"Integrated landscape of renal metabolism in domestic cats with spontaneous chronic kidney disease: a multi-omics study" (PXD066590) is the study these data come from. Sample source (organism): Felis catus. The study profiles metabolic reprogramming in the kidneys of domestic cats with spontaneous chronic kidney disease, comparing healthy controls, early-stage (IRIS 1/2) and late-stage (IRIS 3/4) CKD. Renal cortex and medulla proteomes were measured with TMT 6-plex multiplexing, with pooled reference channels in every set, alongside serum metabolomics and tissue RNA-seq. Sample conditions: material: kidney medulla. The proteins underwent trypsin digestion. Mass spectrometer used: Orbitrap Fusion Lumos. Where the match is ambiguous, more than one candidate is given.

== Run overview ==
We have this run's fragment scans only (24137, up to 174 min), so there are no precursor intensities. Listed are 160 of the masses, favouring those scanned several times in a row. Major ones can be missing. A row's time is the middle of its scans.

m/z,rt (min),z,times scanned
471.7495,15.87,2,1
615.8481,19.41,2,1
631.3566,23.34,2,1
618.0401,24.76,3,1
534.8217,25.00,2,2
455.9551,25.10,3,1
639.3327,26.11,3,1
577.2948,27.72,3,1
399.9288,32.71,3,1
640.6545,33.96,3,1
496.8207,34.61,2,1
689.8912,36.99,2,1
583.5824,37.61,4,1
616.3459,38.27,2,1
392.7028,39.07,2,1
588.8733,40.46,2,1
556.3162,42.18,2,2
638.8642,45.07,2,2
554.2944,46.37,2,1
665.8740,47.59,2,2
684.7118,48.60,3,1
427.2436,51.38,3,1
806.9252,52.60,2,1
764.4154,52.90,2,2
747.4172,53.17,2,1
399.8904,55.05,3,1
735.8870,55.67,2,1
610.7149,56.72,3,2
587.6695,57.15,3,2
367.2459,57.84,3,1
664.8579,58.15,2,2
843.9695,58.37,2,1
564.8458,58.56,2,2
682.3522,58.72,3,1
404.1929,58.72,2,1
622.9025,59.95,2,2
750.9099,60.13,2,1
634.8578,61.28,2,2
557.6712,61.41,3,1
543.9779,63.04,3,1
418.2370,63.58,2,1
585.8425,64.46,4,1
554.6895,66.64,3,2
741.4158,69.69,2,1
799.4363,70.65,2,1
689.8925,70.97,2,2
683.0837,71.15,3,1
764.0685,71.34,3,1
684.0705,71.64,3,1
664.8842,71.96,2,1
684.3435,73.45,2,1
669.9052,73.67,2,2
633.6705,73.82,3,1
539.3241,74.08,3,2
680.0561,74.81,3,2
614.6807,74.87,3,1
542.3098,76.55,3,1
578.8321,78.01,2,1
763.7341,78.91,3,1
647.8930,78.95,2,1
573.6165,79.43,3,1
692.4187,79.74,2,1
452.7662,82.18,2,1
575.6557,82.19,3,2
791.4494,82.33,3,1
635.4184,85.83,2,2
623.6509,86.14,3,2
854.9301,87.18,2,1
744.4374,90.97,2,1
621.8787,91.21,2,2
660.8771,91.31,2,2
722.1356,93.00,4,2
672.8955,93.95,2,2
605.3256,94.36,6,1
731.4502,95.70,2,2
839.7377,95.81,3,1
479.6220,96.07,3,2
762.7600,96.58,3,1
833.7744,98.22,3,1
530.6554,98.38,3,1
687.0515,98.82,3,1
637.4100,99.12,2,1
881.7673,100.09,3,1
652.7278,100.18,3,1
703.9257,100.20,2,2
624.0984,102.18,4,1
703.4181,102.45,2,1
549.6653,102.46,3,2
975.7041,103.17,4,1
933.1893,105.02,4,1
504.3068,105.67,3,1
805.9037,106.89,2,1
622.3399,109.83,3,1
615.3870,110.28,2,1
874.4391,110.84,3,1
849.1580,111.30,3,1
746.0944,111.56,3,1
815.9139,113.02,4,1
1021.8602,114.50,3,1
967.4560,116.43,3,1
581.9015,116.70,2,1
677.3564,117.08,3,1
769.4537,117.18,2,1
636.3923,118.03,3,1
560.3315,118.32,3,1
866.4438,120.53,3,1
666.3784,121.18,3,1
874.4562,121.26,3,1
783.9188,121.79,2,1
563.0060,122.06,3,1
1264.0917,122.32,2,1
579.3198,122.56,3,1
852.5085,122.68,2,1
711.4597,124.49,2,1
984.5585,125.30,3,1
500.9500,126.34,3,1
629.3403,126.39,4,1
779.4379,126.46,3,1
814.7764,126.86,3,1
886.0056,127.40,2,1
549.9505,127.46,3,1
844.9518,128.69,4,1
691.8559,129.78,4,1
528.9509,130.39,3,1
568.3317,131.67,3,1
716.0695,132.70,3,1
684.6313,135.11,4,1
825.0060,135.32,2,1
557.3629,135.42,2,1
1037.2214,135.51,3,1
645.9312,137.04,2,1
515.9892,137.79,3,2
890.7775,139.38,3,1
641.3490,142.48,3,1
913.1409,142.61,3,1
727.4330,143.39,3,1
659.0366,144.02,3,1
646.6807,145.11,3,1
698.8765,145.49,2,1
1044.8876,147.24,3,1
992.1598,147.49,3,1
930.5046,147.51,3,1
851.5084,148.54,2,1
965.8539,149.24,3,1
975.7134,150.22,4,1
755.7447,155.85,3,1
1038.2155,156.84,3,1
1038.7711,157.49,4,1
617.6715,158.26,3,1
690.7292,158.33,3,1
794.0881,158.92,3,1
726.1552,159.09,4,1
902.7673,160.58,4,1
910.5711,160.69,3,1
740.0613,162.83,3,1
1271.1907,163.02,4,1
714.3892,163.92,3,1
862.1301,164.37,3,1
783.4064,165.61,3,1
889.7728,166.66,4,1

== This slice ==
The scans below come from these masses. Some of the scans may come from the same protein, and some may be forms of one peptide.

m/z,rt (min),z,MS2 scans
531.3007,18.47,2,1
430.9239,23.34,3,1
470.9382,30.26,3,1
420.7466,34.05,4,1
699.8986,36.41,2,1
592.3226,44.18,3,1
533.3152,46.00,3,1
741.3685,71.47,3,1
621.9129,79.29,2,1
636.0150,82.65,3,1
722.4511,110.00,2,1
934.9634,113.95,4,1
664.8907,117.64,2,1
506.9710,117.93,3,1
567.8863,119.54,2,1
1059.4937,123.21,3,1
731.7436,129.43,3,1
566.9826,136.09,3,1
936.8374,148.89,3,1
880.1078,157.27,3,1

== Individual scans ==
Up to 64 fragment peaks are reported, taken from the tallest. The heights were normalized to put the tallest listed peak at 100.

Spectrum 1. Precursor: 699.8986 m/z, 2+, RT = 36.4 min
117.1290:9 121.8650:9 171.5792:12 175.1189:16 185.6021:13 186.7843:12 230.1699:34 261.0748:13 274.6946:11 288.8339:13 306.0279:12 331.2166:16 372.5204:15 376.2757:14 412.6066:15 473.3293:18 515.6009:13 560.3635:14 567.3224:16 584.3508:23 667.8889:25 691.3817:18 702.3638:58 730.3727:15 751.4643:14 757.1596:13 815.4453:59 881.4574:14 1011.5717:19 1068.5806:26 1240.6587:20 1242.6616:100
What each peak is: 175.12 (y1 +R), 584.35 (y5), 1068.58 (y9), 331.22 (b1 +(tmt)-T), 702.36 (b4 +NQE), 815.45 (b5 +I), 1011.57 (b7 +PV), 567.32 (y5-NH3), 691.38 (precursor-NH3^2), 230.17 (tag ion)
Top candidate: (tmt)-TNQEIPVNVR (99%)
Source protein: Cytosolic non-specific dipeptidase (CNDP2, A0ABI7X4T6)

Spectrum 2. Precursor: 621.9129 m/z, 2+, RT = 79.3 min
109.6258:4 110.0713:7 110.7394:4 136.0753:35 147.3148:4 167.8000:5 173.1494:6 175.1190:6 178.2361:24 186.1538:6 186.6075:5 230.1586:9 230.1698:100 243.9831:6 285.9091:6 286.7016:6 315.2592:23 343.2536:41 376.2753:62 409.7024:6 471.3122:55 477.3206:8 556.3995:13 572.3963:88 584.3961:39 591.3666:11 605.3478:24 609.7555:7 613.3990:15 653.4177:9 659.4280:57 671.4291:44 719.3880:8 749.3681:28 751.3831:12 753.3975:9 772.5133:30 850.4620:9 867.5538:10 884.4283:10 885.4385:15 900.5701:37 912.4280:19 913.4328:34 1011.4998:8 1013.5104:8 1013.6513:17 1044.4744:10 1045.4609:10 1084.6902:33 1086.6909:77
What each peak is: 376.28 (y1 +K(tmt)), 572.40 (y3 +PV), 659.43 (y4 +S), 772.51 (y5 +L), 900.57 (y6 +Q), 343.25 (b1 +(tmt)-L), 471.31 (b2 +Q), 584.40 (b3 +L), 671.43 (b4 +S), 867.55 (b6 +PV), 653.42 (b4-H2O), 315.26 (a1), 556.40 (a3), 613.40 (precursor-NH3^2), 230.17 (tag ion)
Top candidate: (tmt)-LQLSPVK(tmt) (95%)
Source protein: LDL receptor related protein associated protein 1 (LRPAP1, A0ABI7ZB08)

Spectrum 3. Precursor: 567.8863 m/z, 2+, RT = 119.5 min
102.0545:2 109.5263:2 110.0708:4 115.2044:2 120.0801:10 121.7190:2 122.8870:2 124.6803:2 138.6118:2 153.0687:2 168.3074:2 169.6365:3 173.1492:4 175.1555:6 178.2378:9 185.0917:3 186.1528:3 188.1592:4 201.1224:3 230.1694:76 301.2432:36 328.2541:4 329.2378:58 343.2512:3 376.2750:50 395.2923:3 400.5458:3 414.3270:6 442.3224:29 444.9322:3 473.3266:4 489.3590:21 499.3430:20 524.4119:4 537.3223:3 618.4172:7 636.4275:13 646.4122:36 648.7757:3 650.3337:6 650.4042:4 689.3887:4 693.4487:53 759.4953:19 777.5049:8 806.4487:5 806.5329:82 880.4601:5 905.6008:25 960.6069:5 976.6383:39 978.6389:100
What each peak is: -
Top candidate: not identified

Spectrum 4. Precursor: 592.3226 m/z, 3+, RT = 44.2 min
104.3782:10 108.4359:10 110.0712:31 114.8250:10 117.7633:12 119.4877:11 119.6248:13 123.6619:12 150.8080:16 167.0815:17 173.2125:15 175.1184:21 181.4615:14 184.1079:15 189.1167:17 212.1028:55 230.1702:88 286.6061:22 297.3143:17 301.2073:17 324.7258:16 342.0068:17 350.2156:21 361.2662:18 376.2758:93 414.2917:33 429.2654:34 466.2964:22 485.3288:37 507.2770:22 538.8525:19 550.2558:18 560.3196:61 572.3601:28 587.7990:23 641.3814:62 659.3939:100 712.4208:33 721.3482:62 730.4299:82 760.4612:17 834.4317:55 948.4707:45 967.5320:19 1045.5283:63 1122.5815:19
What each peak is: 175.12 (y1 +R), 721.35 (y6), 834.43 (y7 +L), 948.47 (y8 +N), 1045.53 (y9 +P), 301.21 (b1 +(tmt)-A), 414.29 (b2 +L), 485.33 (b3 +A), 572.36 (b4 +S), 659.39 (b5 +S), 730.43 (b6 +A), 641.38 (b5-H2O), 712.42 (b6-H2O), 184.11 (PN-CO internal), 212.10 (PN internal), 230.17 (tag ion)
Top candidate: (tmt)-ALASSAPNLQTETSR (99%)
Source protein: Prominin 2 (PROM2, A0ABI7XZV1)

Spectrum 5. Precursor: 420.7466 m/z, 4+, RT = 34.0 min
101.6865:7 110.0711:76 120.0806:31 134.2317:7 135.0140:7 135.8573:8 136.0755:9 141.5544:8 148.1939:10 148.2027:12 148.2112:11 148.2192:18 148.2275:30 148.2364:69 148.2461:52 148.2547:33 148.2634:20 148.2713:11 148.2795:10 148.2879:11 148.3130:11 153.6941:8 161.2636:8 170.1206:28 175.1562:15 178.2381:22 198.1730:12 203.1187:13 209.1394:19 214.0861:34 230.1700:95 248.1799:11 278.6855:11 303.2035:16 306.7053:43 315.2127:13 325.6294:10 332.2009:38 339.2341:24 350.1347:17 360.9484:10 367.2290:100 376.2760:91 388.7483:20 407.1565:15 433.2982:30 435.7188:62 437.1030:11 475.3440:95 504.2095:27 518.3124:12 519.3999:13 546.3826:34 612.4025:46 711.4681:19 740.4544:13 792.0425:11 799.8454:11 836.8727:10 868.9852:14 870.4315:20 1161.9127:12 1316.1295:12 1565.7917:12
What each peak is: 376.28 (y1 +K(tmt)), 475.34 (y2 +V), 612.40 (y3 +H), 306.71 (y3^2), 711.47 (y4 +V), 367.23 (b1 +(tmt)-H), 870.43 (b6), 435.72 (b6^2), 339.23 (a1), 350.13 (SFD internal), 407.16 (GSFD internal), 504.21 (PGSFD internal), 110.07 (H immonium), 120.08 (F immonium), 230.17 (tag ion)
Top candidate: (tmt)-HPGSFDVVHVK(tmt) (99%)
Source protein: Small ribosomal subunit protein eS4 (RPS4X, P62705)

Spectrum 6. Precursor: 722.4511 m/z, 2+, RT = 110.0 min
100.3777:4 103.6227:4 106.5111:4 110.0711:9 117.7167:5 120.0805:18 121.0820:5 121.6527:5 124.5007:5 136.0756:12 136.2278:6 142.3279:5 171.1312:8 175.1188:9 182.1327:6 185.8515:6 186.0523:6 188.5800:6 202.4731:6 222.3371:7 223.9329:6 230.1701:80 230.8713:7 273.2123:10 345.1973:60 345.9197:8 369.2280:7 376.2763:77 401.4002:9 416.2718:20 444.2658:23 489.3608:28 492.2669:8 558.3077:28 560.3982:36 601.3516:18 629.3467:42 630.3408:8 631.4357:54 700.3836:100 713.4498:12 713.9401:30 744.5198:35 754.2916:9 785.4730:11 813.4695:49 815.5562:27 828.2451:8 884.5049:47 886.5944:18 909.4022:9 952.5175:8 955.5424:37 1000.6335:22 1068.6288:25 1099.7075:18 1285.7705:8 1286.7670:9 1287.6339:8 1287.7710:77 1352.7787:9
What each peak is: 376.28 (y1 +K(tmt)), 489.36 (y2 +I), 560.40 (y3 +A), 631.44 (y4 +A), 744.52 (y5 +I), 815.56 (y6 +A), 886.59 (y7 +A), 1000.63 (y8 +N), 1099.71 (y9 +V), 345.20 (b1 +(tmt)-D), 444.27 (b2 +V), 558.31 (b3 +N), 629.35 (b4 +A), 700.38 (b5 +A), 813.47 (b6 +I), 884.50 (b7 +A), 955.54 (b8 +A), 1068.63 (b9 +I), 416.27 (a2), 601.35 (a4), 785.47 (a6), 713.45 (precursor-H2O^2), 713.94 (precursor-NH3^2), 230.17 (tag ion)
Top candidate: (tmt)-DVNAAIAAIK(tmt) (99%)
Source protein: Tubulin alpha chain (TUBA4A, A0ABI8A487)

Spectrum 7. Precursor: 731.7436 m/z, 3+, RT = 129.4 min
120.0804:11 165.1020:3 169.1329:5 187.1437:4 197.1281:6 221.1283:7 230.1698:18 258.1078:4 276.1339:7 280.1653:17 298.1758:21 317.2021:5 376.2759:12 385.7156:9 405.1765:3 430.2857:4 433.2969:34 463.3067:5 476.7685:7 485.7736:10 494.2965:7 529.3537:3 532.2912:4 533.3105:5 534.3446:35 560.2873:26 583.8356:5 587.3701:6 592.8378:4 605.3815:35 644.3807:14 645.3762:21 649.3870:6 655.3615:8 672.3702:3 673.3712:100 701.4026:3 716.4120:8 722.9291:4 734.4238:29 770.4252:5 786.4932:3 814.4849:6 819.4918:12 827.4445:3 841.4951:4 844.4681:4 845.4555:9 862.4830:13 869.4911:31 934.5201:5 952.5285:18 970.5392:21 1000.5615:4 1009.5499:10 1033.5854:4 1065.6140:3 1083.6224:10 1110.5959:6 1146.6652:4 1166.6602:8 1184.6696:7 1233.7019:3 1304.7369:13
What each peak is: 376.28 (y1 +K(tmt)), 433.30 (y2 +G), 534.34 (y3 +T), 605.38 (y4 +A), 734.42 (y5 +E), 862.48 (y6 +Q), 1009.55 (y7 +F), 1110.60 (y8 +T), 560.29 (b4), 673.37 (b5 +I), 770.43 (b6 +P), 869.49 (b7 +V), 970.54 (b8 +T), 1083.62 (b9 +L), 1184.67 (b10 +T), 587.37 (y4-H2O), 716.41 (y5-H2O), 844.47 (y6-H2O), 845.46 (y6-NH3), 655.36 (b5-H2O), 952.53 (b8-H2O), 1065.61 (b9-H2O), 1166.66 (b10-H2O), 532.29 (a4), 645.38 (a5), 841.50 (a7), 169.13 (PV-CO internal), 197.13 (PV internal), 258.11 (QE internal), 276.13 (FQ internal), 280.17 (SIP-H2O internal), 298.18 (SIP internal), 405.18 (FQE internal), 120.08 (F immonium), 230.17 (tag ion)
Top candidate: (tmt)-EGGSIPVTLTFQEATGK(tmt) (99%)
Source protein: Cytosolic non-specific dipeptidase (CNDP2, A0ABI7X4T6)

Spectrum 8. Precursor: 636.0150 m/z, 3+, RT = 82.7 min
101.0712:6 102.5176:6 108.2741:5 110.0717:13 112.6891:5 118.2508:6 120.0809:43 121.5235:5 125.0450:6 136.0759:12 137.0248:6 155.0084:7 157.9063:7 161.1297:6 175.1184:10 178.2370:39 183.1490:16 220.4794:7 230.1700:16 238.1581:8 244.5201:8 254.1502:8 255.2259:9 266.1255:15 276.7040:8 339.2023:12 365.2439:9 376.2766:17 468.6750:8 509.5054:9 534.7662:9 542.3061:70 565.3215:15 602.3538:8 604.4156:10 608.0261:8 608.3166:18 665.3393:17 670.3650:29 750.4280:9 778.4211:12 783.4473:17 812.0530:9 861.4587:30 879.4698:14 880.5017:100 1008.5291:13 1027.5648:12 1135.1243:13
What each peak is: 175.12 (y1 +R), 542.31 (y5), 670.37 (y6 +Q), 783.45 (y7 +L), 880.50 (y8 +P), 1027.56 (y9 +F), 266.13 (b2 +HQ), 608.32 (b5 +TLQ), 665.34 (b6 +G), 778.42 (b7 +L), 879.47 (b8 +T), 861.46 (b8-H2O), 1008.53 (b9-H2O), 750.43 (a7), 339.20 (PLQ internal), 101.07 (Q immonium), 110.07 (H immonium), 120.08 (F immonium)
Top candidate: HQTLQGLTFPLQPAAQR (99%)
Source protein: Toll-like receptor 9 (TWF2, A0ABI8A3K9)

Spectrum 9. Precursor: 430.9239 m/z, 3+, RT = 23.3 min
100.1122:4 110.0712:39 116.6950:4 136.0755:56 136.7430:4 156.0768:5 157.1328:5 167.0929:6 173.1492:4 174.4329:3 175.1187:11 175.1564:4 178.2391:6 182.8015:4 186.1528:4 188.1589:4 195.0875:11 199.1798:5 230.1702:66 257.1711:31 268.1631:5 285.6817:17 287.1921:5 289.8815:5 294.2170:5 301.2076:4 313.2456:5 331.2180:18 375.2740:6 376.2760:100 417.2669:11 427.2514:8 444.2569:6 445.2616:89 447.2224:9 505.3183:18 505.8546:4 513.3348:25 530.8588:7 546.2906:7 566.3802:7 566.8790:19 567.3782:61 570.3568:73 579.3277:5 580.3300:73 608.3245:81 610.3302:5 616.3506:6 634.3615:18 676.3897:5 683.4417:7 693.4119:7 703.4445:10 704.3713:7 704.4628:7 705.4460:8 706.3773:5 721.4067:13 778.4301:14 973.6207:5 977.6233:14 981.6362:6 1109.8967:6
What each peak is: 376.28 (y1 +K(tmt)), 513.33 (y2 +H), 257.17 (y2^2), 570.36 (y3 +G), 285.68 (y3^2), 683.44 (y4 +I), 331.22 (b1 +(tmt)-T), 445.26 (b2 +N), 608.32 (b3 +Y), 721.41 (b4 +I), 778.43 (b5 +G), 427.25 (b2-H2O), 417.27 (a2), 580.33 (a3), 693.41 (a4), 167.09 (GH-CO internal), 195.09 (GH internal), 110.07 (H immonium), 136.08 (Y immonium), 230.17 (tag ion)
Top candidate: (tmt)-TNYIGHK(tmt) (99%)
Source protein: Thrombospondin 1 (THBS1, A0ABI7YQD1)

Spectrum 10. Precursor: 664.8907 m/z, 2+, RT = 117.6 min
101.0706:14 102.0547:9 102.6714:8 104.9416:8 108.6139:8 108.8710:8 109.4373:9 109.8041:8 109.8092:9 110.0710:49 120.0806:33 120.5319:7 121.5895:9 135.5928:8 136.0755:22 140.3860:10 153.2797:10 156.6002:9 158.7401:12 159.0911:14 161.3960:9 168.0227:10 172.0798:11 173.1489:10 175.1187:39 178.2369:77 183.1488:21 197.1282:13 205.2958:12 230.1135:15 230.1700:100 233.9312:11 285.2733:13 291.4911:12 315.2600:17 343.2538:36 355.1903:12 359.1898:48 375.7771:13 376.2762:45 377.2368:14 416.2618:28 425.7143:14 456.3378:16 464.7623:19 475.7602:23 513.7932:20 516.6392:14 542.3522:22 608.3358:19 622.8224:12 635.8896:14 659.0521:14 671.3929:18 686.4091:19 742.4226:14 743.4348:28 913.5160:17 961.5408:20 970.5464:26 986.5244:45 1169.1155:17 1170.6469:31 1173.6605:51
What each peak is: 175.12 (y1 +R), 416.26 (y4 +GLA), 986.52 (y9), 343.25 (b1 +(tmt)-L), 542.35 (b3 +AQ), 671.39 (b4 +E), 913.52 (b6 +LE), 970.55 (b7 +G), 315.26 (a1), 101.07 (Q immonium), 102.05 (E immonium), 230.17 (tag ion)
Top candidate: (tmt)-LAQELEGLAR (99%)
Source protein: Prominin 2 (PROM2, A0ABI7XZV1)

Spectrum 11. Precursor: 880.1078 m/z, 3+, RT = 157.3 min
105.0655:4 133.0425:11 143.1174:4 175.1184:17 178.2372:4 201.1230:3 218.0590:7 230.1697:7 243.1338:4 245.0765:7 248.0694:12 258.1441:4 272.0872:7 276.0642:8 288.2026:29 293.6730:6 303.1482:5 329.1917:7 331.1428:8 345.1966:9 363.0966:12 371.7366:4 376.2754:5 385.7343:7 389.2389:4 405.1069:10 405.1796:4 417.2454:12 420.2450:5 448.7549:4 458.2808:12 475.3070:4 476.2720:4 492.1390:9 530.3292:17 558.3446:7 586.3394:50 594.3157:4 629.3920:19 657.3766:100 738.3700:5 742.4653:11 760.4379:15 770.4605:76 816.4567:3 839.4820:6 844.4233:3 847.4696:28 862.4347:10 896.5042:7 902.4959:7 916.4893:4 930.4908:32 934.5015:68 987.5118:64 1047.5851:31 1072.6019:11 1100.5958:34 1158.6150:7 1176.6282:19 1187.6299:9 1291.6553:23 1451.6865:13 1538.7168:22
What each peak is: 175.12 (y1 +R), 288.20 (y2 +L), 417.25 (y3 +E), 530.33 (y4 +L), 629.39 (y5 +V), 760.44 (y6 +M), 847.47 (y7 +S), 934.50 (y8 +S), 1047.59 (y9 +L), 1176.63 (y10 +E), 1291.66 (y11 +D), 1451.69 (y12 +C(cam)), 1538.72 (y13 +S), 345.20 (b1 +(tmt)-D), 458.28 (b2 +L), 586.34 (b3 +Q), 657.38 (b4 +A), 770.46 (b5 +I), 930.49 (b6 +C(cam)), 987.51 (b7 +G), 1100.60 (b8 +I), 1187.63 (b9 +S), 916.49 (y8-H2O), 1158.62 (y10-H2O), 558.34 (a3), 742.47 (a5), 902.50 (a6), 1072.60 (a8), 201.12 (IS internal), 218.06 (C(cam)G internal), 243.13 (EL internal), 245.08 (DE internal), 248.07 (SC(cam) internal), 258.14 (GIS internal), 276.06 (C(cam)D internal), 331.14 (IC(cam)G internal), 363.10 (SC(cam)D internal), 405.11 (C(cam)DE internal), 405.18 (SSMV internal), 492.14 (SC(cam)DE internal), 133.04 (C(cam) immonium), 230.17 (tag ion)
Top candidate: (tmt)-DLQAIC(cam)GISC(cam)DELSSMVLELR (99%)
Source protein: Thrombospondin 1 (THBS1, A0ABI7YQD1)

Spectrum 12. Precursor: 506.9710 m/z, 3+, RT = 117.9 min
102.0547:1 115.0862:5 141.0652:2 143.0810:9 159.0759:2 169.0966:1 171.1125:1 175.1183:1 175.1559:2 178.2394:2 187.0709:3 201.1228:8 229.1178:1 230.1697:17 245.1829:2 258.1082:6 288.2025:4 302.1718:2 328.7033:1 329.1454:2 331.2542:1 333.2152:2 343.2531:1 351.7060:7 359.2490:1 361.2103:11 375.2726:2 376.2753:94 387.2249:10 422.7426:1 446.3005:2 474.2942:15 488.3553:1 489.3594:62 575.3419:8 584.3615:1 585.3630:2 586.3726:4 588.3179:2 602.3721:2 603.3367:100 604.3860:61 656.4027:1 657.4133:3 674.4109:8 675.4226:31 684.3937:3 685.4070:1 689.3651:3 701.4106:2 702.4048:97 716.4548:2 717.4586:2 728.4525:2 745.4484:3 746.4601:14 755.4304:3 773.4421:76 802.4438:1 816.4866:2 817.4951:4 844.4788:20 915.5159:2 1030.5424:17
What each peak is: 376.28 (y1 +K(tmt)), 489.36 (y2 +I), 245.18 (y2^2), 604.39 (y3 +D), 675.42 (y4 +A), 746.46 (y5 +A), 817.50 (y6 +A), 361.21 (b1 +(tmt)-M), 474.29 (b2 +L), 603.34 (b3 +E), 702.40 (b4 +V), 773.44 (b5 +A), 844.48 (b6 +A), 915.52 (b7 +A), 1030.54 (b8 +D), 359.25 (y1-NH3), 586.37 (y3-H2O), 657.41 (y4-H2O), 728.45 (y5-H2O), 684.39 (b4-H2O), 755.43 (b5-H2O), 333.22 (a1), 446.30 (a2), 575.34 (a3), 674.41 (a4), 745.45 (a5), 816.49 (a6), 115.09 (AA-CO internal), 143.08 (AA internal), 159.08 (AD-CO internal), 171.11 (VA internal), 187.07 (AD internal), 201.12 (EV-CO internal), 229.12 (EV internal), 258.11 (AAD internal), 329.15 (AAAD internal), 102.05 (E immonium), 230.17 (tag ion)
Top candidate: (tmt)-MLEVAAADIK(tmt) (99%)
Source protein: Cytosolic non-specific dipeptidase (CNDP2, A0ABI7X4T6)

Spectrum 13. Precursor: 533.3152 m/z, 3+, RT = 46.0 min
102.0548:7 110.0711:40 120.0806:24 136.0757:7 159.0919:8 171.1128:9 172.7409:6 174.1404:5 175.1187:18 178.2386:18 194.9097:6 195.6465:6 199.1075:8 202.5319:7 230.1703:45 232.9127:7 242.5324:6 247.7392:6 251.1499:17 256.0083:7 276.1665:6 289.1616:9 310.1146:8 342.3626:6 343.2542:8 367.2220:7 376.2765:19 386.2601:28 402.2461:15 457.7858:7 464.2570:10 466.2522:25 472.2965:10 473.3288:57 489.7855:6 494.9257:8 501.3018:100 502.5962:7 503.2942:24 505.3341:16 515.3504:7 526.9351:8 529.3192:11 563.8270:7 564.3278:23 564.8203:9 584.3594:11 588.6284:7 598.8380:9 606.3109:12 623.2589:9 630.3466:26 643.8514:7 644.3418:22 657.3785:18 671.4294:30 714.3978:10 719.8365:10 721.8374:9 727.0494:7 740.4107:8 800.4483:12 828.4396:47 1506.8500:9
What each peak is: 376.28 (y1 +K(tmt)), 473.33 (y2 +P), 671.43 (y4 +PT), 563.83 (y9^2), 343.25 (b1 +(tmt)-L), 472.30 (b2 +E), 529.32 (b3 +G), 657.38 (b4 +Q), 714.40 (b5 +G), 828.44 (b6 +N), 800.45 (a6), 102.05 (E immonium), 230.17 (tag ion)
Top candidate: (tmt)-LEGQGNVPTPK(tmt) (99%)
Source protein: SGT1 homolog, MIS12 kinetochore complex assembly cochaperone (SUGT1, A0ABI7YR46)

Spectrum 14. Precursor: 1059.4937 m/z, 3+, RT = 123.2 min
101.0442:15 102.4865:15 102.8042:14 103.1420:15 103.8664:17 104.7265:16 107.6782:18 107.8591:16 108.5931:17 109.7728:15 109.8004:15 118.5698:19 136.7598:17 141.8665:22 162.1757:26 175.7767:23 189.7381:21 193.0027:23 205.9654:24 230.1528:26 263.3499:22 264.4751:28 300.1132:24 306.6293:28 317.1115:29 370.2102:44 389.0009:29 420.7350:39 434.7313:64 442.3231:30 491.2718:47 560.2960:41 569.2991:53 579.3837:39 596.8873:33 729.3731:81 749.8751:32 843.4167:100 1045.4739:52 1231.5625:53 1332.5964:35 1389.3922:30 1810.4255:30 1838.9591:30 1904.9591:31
What each peak is: 729.37 (y6), 843.42 (y7 +N), 1045.47 (y9 +SD), 1231.56 (y10 +W), 1332.60 (y11 +T), 442.32 (b2 +(tmt)-VI), 579.38 (b3 +H), 370.21 (b4^2 +C(cam)), 434.73 (b5^2 +E), 491.27 (b6^2 +L), 749.88 (b11^2), 569.30 (b8-H2O^2), 317.11 (SDN internal)
Top candidate: (tmt)-VIHC(cam)ELSSIDDNTMTWSDNPPLC(cam)SR (90%)
Source protein: Membrane cofactor protein (LOC102899273, A0ABI7W837)

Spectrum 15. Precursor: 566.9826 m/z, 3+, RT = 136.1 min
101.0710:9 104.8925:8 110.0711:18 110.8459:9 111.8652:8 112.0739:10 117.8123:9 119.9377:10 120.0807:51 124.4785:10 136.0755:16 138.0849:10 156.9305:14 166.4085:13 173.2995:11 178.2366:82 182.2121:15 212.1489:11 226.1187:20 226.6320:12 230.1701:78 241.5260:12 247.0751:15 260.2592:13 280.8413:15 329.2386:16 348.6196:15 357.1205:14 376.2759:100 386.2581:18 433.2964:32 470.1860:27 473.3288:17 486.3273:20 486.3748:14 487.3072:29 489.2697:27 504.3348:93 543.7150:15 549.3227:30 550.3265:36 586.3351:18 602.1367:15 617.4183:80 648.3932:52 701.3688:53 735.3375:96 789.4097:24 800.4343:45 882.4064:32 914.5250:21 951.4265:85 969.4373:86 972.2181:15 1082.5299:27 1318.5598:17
What each peak is: 376.28 (y1 +K(tmt)), 504.33 (y2 +Q), 617.42 (y3 +I), 329.24 (b1 +(tmt)-V), 489.27 (b2 +C(cam)), 735.34 (b4 +MD), 882.41 (b5 +F), 969.44 (b6 +S), 1082.53 (b7 +I), 486.33 (y2-H2O), 487.31 (y2-NH3), 951.43 (b6-H2O), 247.08 (MD internal), 101.07 (Q immonium), 120.08 (F immonium), 230.17 (tag ion)
Top candidate: (tmt)-VC(cam)MDFSIIQK(tmt) (99%)
Source protein: isoleucine--tRNA ligase (IARS1, A0ABI7X2A0)

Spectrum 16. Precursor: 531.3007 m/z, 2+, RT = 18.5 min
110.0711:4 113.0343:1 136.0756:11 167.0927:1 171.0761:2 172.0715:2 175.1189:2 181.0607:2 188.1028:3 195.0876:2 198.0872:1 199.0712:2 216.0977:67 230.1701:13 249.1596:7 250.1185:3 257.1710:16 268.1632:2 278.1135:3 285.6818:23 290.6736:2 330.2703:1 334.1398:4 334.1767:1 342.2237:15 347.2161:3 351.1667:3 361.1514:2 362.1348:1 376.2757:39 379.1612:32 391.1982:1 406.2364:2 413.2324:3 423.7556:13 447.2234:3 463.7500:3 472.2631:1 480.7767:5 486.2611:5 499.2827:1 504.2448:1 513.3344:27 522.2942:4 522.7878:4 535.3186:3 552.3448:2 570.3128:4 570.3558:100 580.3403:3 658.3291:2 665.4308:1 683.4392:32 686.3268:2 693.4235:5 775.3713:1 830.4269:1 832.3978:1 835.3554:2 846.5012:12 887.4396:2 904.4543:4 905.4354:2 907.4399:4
Compared with scan 9, the neutral mass is about 229.16 Da lighter. The peaks in common include that scan's y1, y2, y3 and y4. Moved by the same mass: that scan's b2 to 216.10, b3 to 379.16.
What each peak is: 376.28 (y1 +K(tmt)), 513.33 (y2 +H), 570.36 (y3 +G), 683.44 (y4 +I), 342.22 (y4^2), 846.50 (y5 +Y), 423.76 (y5^2), 480.78 (y6^2 +N), 216.10 (b2 +TN), 379.16 (b3 +Y), 686.33 (b6 +IGH), 552.34 (y3-H2O), 665.43 (y4-H2O), 472.26 (y6-NH3^2), 198.09 (b2-H2O), 199.07 (b2-NH3), 361.15 (b3-H2O), 362.13 (b3-NH3), 188.10 (a2), 351.17 (a3), 658.33 (a6), 522.29 (precursor-H2O^2), 522.79 (precursor-NH3^2), 167.09 (GH-CO internal), 195.09 (GH internal), 250.12 (NY-CO internal), 278.11 (NY internal), 334.18 (YIG internal), 391.20 (NYI internal), 110.07 (H immonium), 136.08 (Y immonium), 230.17 (tag ion)
Top candidate: TNYIGHK(tmt) (99%)
Source protein: Thrombospondin 1 (THBS1, A0ABI7YQD1)

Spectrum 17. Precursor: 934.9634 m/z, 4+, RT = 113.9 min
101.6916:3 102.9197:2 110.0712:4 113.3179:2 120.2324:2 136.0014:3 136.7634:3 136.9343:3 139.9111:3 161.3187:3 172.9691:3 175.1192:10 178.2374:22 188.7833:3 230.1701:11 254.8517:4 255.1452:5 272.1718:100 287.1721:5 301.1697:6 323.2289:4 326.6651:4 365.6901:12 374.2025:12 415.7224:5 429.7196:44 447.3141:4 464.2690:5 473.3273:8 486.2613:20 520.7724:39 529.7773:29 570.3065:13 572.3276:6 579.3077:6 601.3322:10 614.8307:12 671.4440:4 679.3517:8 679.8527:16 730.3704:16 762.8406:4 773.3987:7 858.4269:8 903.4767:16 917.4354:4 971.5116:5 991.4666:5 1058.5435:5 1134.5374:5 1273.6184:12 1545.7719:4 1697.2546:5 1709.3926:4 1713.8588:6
What each peak is: 175.12 (y1 +R), 272.17 (y2 +P), 464.27 (b2 +(tmt)-AY), 601.33 (b3 +H), 301.17 (b3^2), 730.37 (b4 +E), 365.69 (b4^2), 858.43 (b5 +Q), 429.72 (b5^2), 971.51 (b6 +L), 486.26 (b6^2), 1058.54 (b7 +S), 529.78 (b7^2), 579.31 (b8^2 +V), 614.83 (b9^2 +A), 679.35 (b10^2 +E), 255.15 (y2-NH3), 679.85 (y9-H2O^2), 520.77 (b7-H2O^2), 570.31 (b8-H2O^2), 110.07 (H immonium), 230.17 (tag ion)
Top candidate: (tmt)-AYHEQLSVAEITNAC(cam)FEPANQMVK(tmt)C(cam)DPR (90%)
Source protein: Tubulin alpha chain (TUBA4A, A0ABI8A487)

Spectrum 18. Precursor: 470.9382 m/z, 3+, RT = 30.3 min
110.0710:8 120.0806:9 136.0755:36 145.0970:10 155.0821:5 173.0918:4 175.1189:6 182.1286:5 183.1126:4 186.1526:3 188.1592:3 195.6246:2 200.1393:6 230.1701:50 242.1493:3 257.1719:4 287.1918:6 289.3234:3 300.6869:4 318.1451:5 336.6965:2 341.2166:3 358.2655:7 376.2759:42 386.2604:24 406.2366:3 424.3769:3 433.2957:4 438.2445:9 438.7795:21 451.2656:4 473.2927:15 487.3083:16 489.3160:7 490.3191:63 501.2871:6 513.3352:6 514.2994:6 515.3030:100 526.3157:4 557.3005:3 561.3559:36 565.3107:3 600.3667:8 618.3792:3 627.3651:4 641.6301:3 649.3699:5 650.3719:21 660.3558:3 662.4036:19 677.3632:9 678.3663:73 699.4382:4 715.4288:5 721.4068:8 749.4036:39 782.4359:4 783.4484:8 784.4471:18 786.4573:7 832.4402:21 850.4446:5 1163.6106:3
What each peak is: 376.28 (y1 +K(tmt)), 490.32 (y2 +N), 561.36 (y3 +A), 662.40 (y4 +T), 287.19 (b1 +(tmt)-G), 386.26 (b2 +V), 515.30 (b3 +E), 678.37 (b4 +Y), 749.40 (b5 +A), 850.44 (b6 +T), 473.29 (y2-NH3), 715.43 (y5-H2O), 660.36 (b4-H2O), 832.44 (b6-H2O), 358.27 (a2), 487.31 (a3), 650.37 (a4), 721.41 (a5), 145.10 (AT-CO internal), 155.08 (AT-H2O internal), 173.09 (AT internal), 136.08 (Y immonium), 230.17 (tag ion)
Top candidate: (tmt)-GVEYATANK(tmt) (99%)
Source protein: Thrombospondin 1 (THBS1, A0ABI7YQD1)

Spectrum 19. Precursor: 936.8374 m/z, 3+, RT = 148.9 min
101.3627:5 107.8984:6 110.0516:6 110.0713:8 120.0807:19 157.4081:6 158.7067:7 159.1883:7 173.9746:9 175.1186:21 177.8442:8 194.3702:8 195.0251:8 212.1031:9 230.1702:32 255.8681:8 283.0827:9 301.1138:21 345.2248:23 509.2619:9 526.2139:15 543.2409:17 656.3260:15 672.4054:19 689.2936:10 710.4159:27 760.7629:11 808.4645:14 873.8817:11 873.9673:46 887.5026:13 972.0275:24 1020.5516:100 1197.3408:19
What each peak is: 175.12 (y1 +R), 345.22 (y3 +AV), 672.41 (y6 +LVD), 710.42 (y10^2), 972.03 (y15^2), 1020.55 (y16^2 +P), 543.24 (b5), 656.33 (b6 +L), 526.21 (b5-NH3), 301.11 (DAN internal), 120.08 (F immonium), 230.17 (tag ion)
Top candidate: IEDANLIPPVPDDK(tmt)FQDLVDAVR (90%)
Source protein: Thrombospondin 1 (THBS1, A0ABI7YQD1)

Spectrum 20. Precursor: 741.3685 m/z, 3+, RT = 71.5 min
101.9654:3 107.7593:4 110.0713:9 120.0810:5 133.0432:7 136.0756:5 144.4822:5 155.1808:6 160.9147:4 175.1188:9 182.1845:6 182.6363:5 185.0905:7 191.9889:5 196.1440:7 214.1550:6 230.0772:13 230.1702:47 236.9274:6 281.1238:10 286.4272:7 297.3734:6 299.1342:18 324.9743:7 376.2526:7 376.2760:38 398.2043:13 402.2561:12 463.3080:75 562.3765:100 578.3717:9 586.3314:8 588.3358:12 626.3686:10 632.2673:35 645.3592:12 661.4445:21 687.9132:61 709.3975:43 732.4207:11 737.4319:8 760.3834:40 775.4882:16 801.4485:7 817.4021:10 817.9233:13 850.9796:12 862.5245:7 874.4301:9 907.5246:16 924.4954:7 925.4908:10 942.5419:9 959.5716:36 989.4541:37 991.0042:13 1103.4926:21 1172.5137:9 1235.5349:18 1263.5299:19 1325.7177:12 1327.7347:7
What each peak is: 376.28 (y1 +K(tmt)), 463.31 (y2 +S), 562.38 (y3 +V), 661.44 (y4 +V), 775.49 (y5 +N), 862.52 (y6 +S), 959.57 (y7 +P), 402.26 (b2 +(tmt)-AT), 588.34 (b3 +W), 645.36 (b4 +G), 760.38 (b5 +D), 817.40 (b6 +G), 874.43 (b7 +G), 989.45 (b8 +D), 1103.49 (b9 +N), 1263.53 (b10 +C(cam)), 942.54 (y7-NH3), 1235.53 (a10), 185.09 (PS internal), 230.08 (DN internal), 281.12 (PSN-H2O internal), 299.13 (PSN internal), 398.20 (PSNV internal), 133.04 (C(cam) immonium), 230.17 (tag ion)
Top candidate: (tmt)-ATWGDGGDNC(cam)PSNVVSK(tmt) (99%)
Source protein: Synaptosomal-associated protein (SNAP23, A0ABI7XRW0)

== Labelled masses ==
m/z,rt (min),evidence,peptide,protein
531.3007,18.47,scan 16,TNYIGHK(tmt),THBS1
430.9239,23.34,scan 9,(tmt)-TNYIGHK(tmt),THBS1
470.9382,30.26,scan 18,(tmt)-GVEYATANK(tmt),THBS1
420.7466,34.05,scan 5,(tmt)-HPGSFDVVHVK(tmt),RPS4X
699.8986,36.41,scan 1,(tmt)-TNQEIPVNVR,CNDP2
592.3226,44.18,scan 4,(tmt)-ALASSAPNLQTETSR,PROM2
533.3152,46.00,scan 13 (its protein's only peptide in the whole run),(tmt)-LEGQGNVPTPK(tmt),SUGT1 (rests on one peptide)
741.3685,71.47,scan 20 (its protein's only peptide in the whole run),(tmt)-ATWGDGGDNC(cam)PSNVVSK(tmt),SNAP23 (rests on one peptide)
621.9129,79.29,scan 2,(tmt)-LQLSPVK(tmt),LRPAP1
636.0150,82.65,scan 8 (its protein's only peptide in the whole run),HQTLQGLTFPLQPAAQR,TWF2 (rests on one peptide)
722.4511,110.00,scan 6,(tmt)-DVNAAIAAIK(tmt),TUBA4A
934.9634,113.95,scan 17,(tmt)-AYHEQLSVAEITNAC(cam)FEPANQMVK(tmt)C(cam)DPR,TUBA4A
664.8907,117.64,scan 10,(tmt)-LAQELEGLAR,PROM2
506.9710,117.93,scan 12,(tmt)-MLEVAAADIK(tmt),CNDP2
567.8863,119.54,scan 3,unlabelled,-
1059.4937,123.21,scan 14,(tmt)-VIHC(cam)ELSSIDDNTMTWSDNPPLC(cam)SR,Membrane cofactor protein (A0ABI7W837)
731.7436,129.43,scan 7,(tmt)-EGGSIPVTLTFQEATGK(tmt),CNDP2
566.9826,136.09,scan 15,(tmt)-VC(cam)MDFSIIQK(tmt),IARS1
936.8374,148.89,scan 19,IEDANLIPPVPDDK(tmt)FQDLVDAVR,THBS1
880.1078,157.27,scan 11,(tmt)-DLQAIC(cam)GISC(cam)DELSSMVLELR,THBS1

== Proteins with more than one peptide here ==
- Scans 1, 7 and 12: 3 peptides of Cytosolic non-specific dipeptidase (CNDP2, A0ABI7X4T6). These scans cover residues 44-53, 150-159 and 414-430 of its 475 residues.
- Scans 4 and 10: 2 peptides of Prominin 2 (PROM2, A0ABI7XZV1). These scans cover residues 641-650 and 692-706 of its 837 residues.
- Scans 6 and 17: 2 peptides of Tubulin alpha chain (TUBA4A, A0ABI8A487). These scans cover residues 292-319 and 338-347 of its 459 residues.
- Scans 9, 11, 16, 18 and 19: 4 peptides of Thrombospondin 1 (THBS1, A0ABI7YQD1). These scans cover residues 61-83, 256-262, 265-285 and 633-641 of its 1170 residues.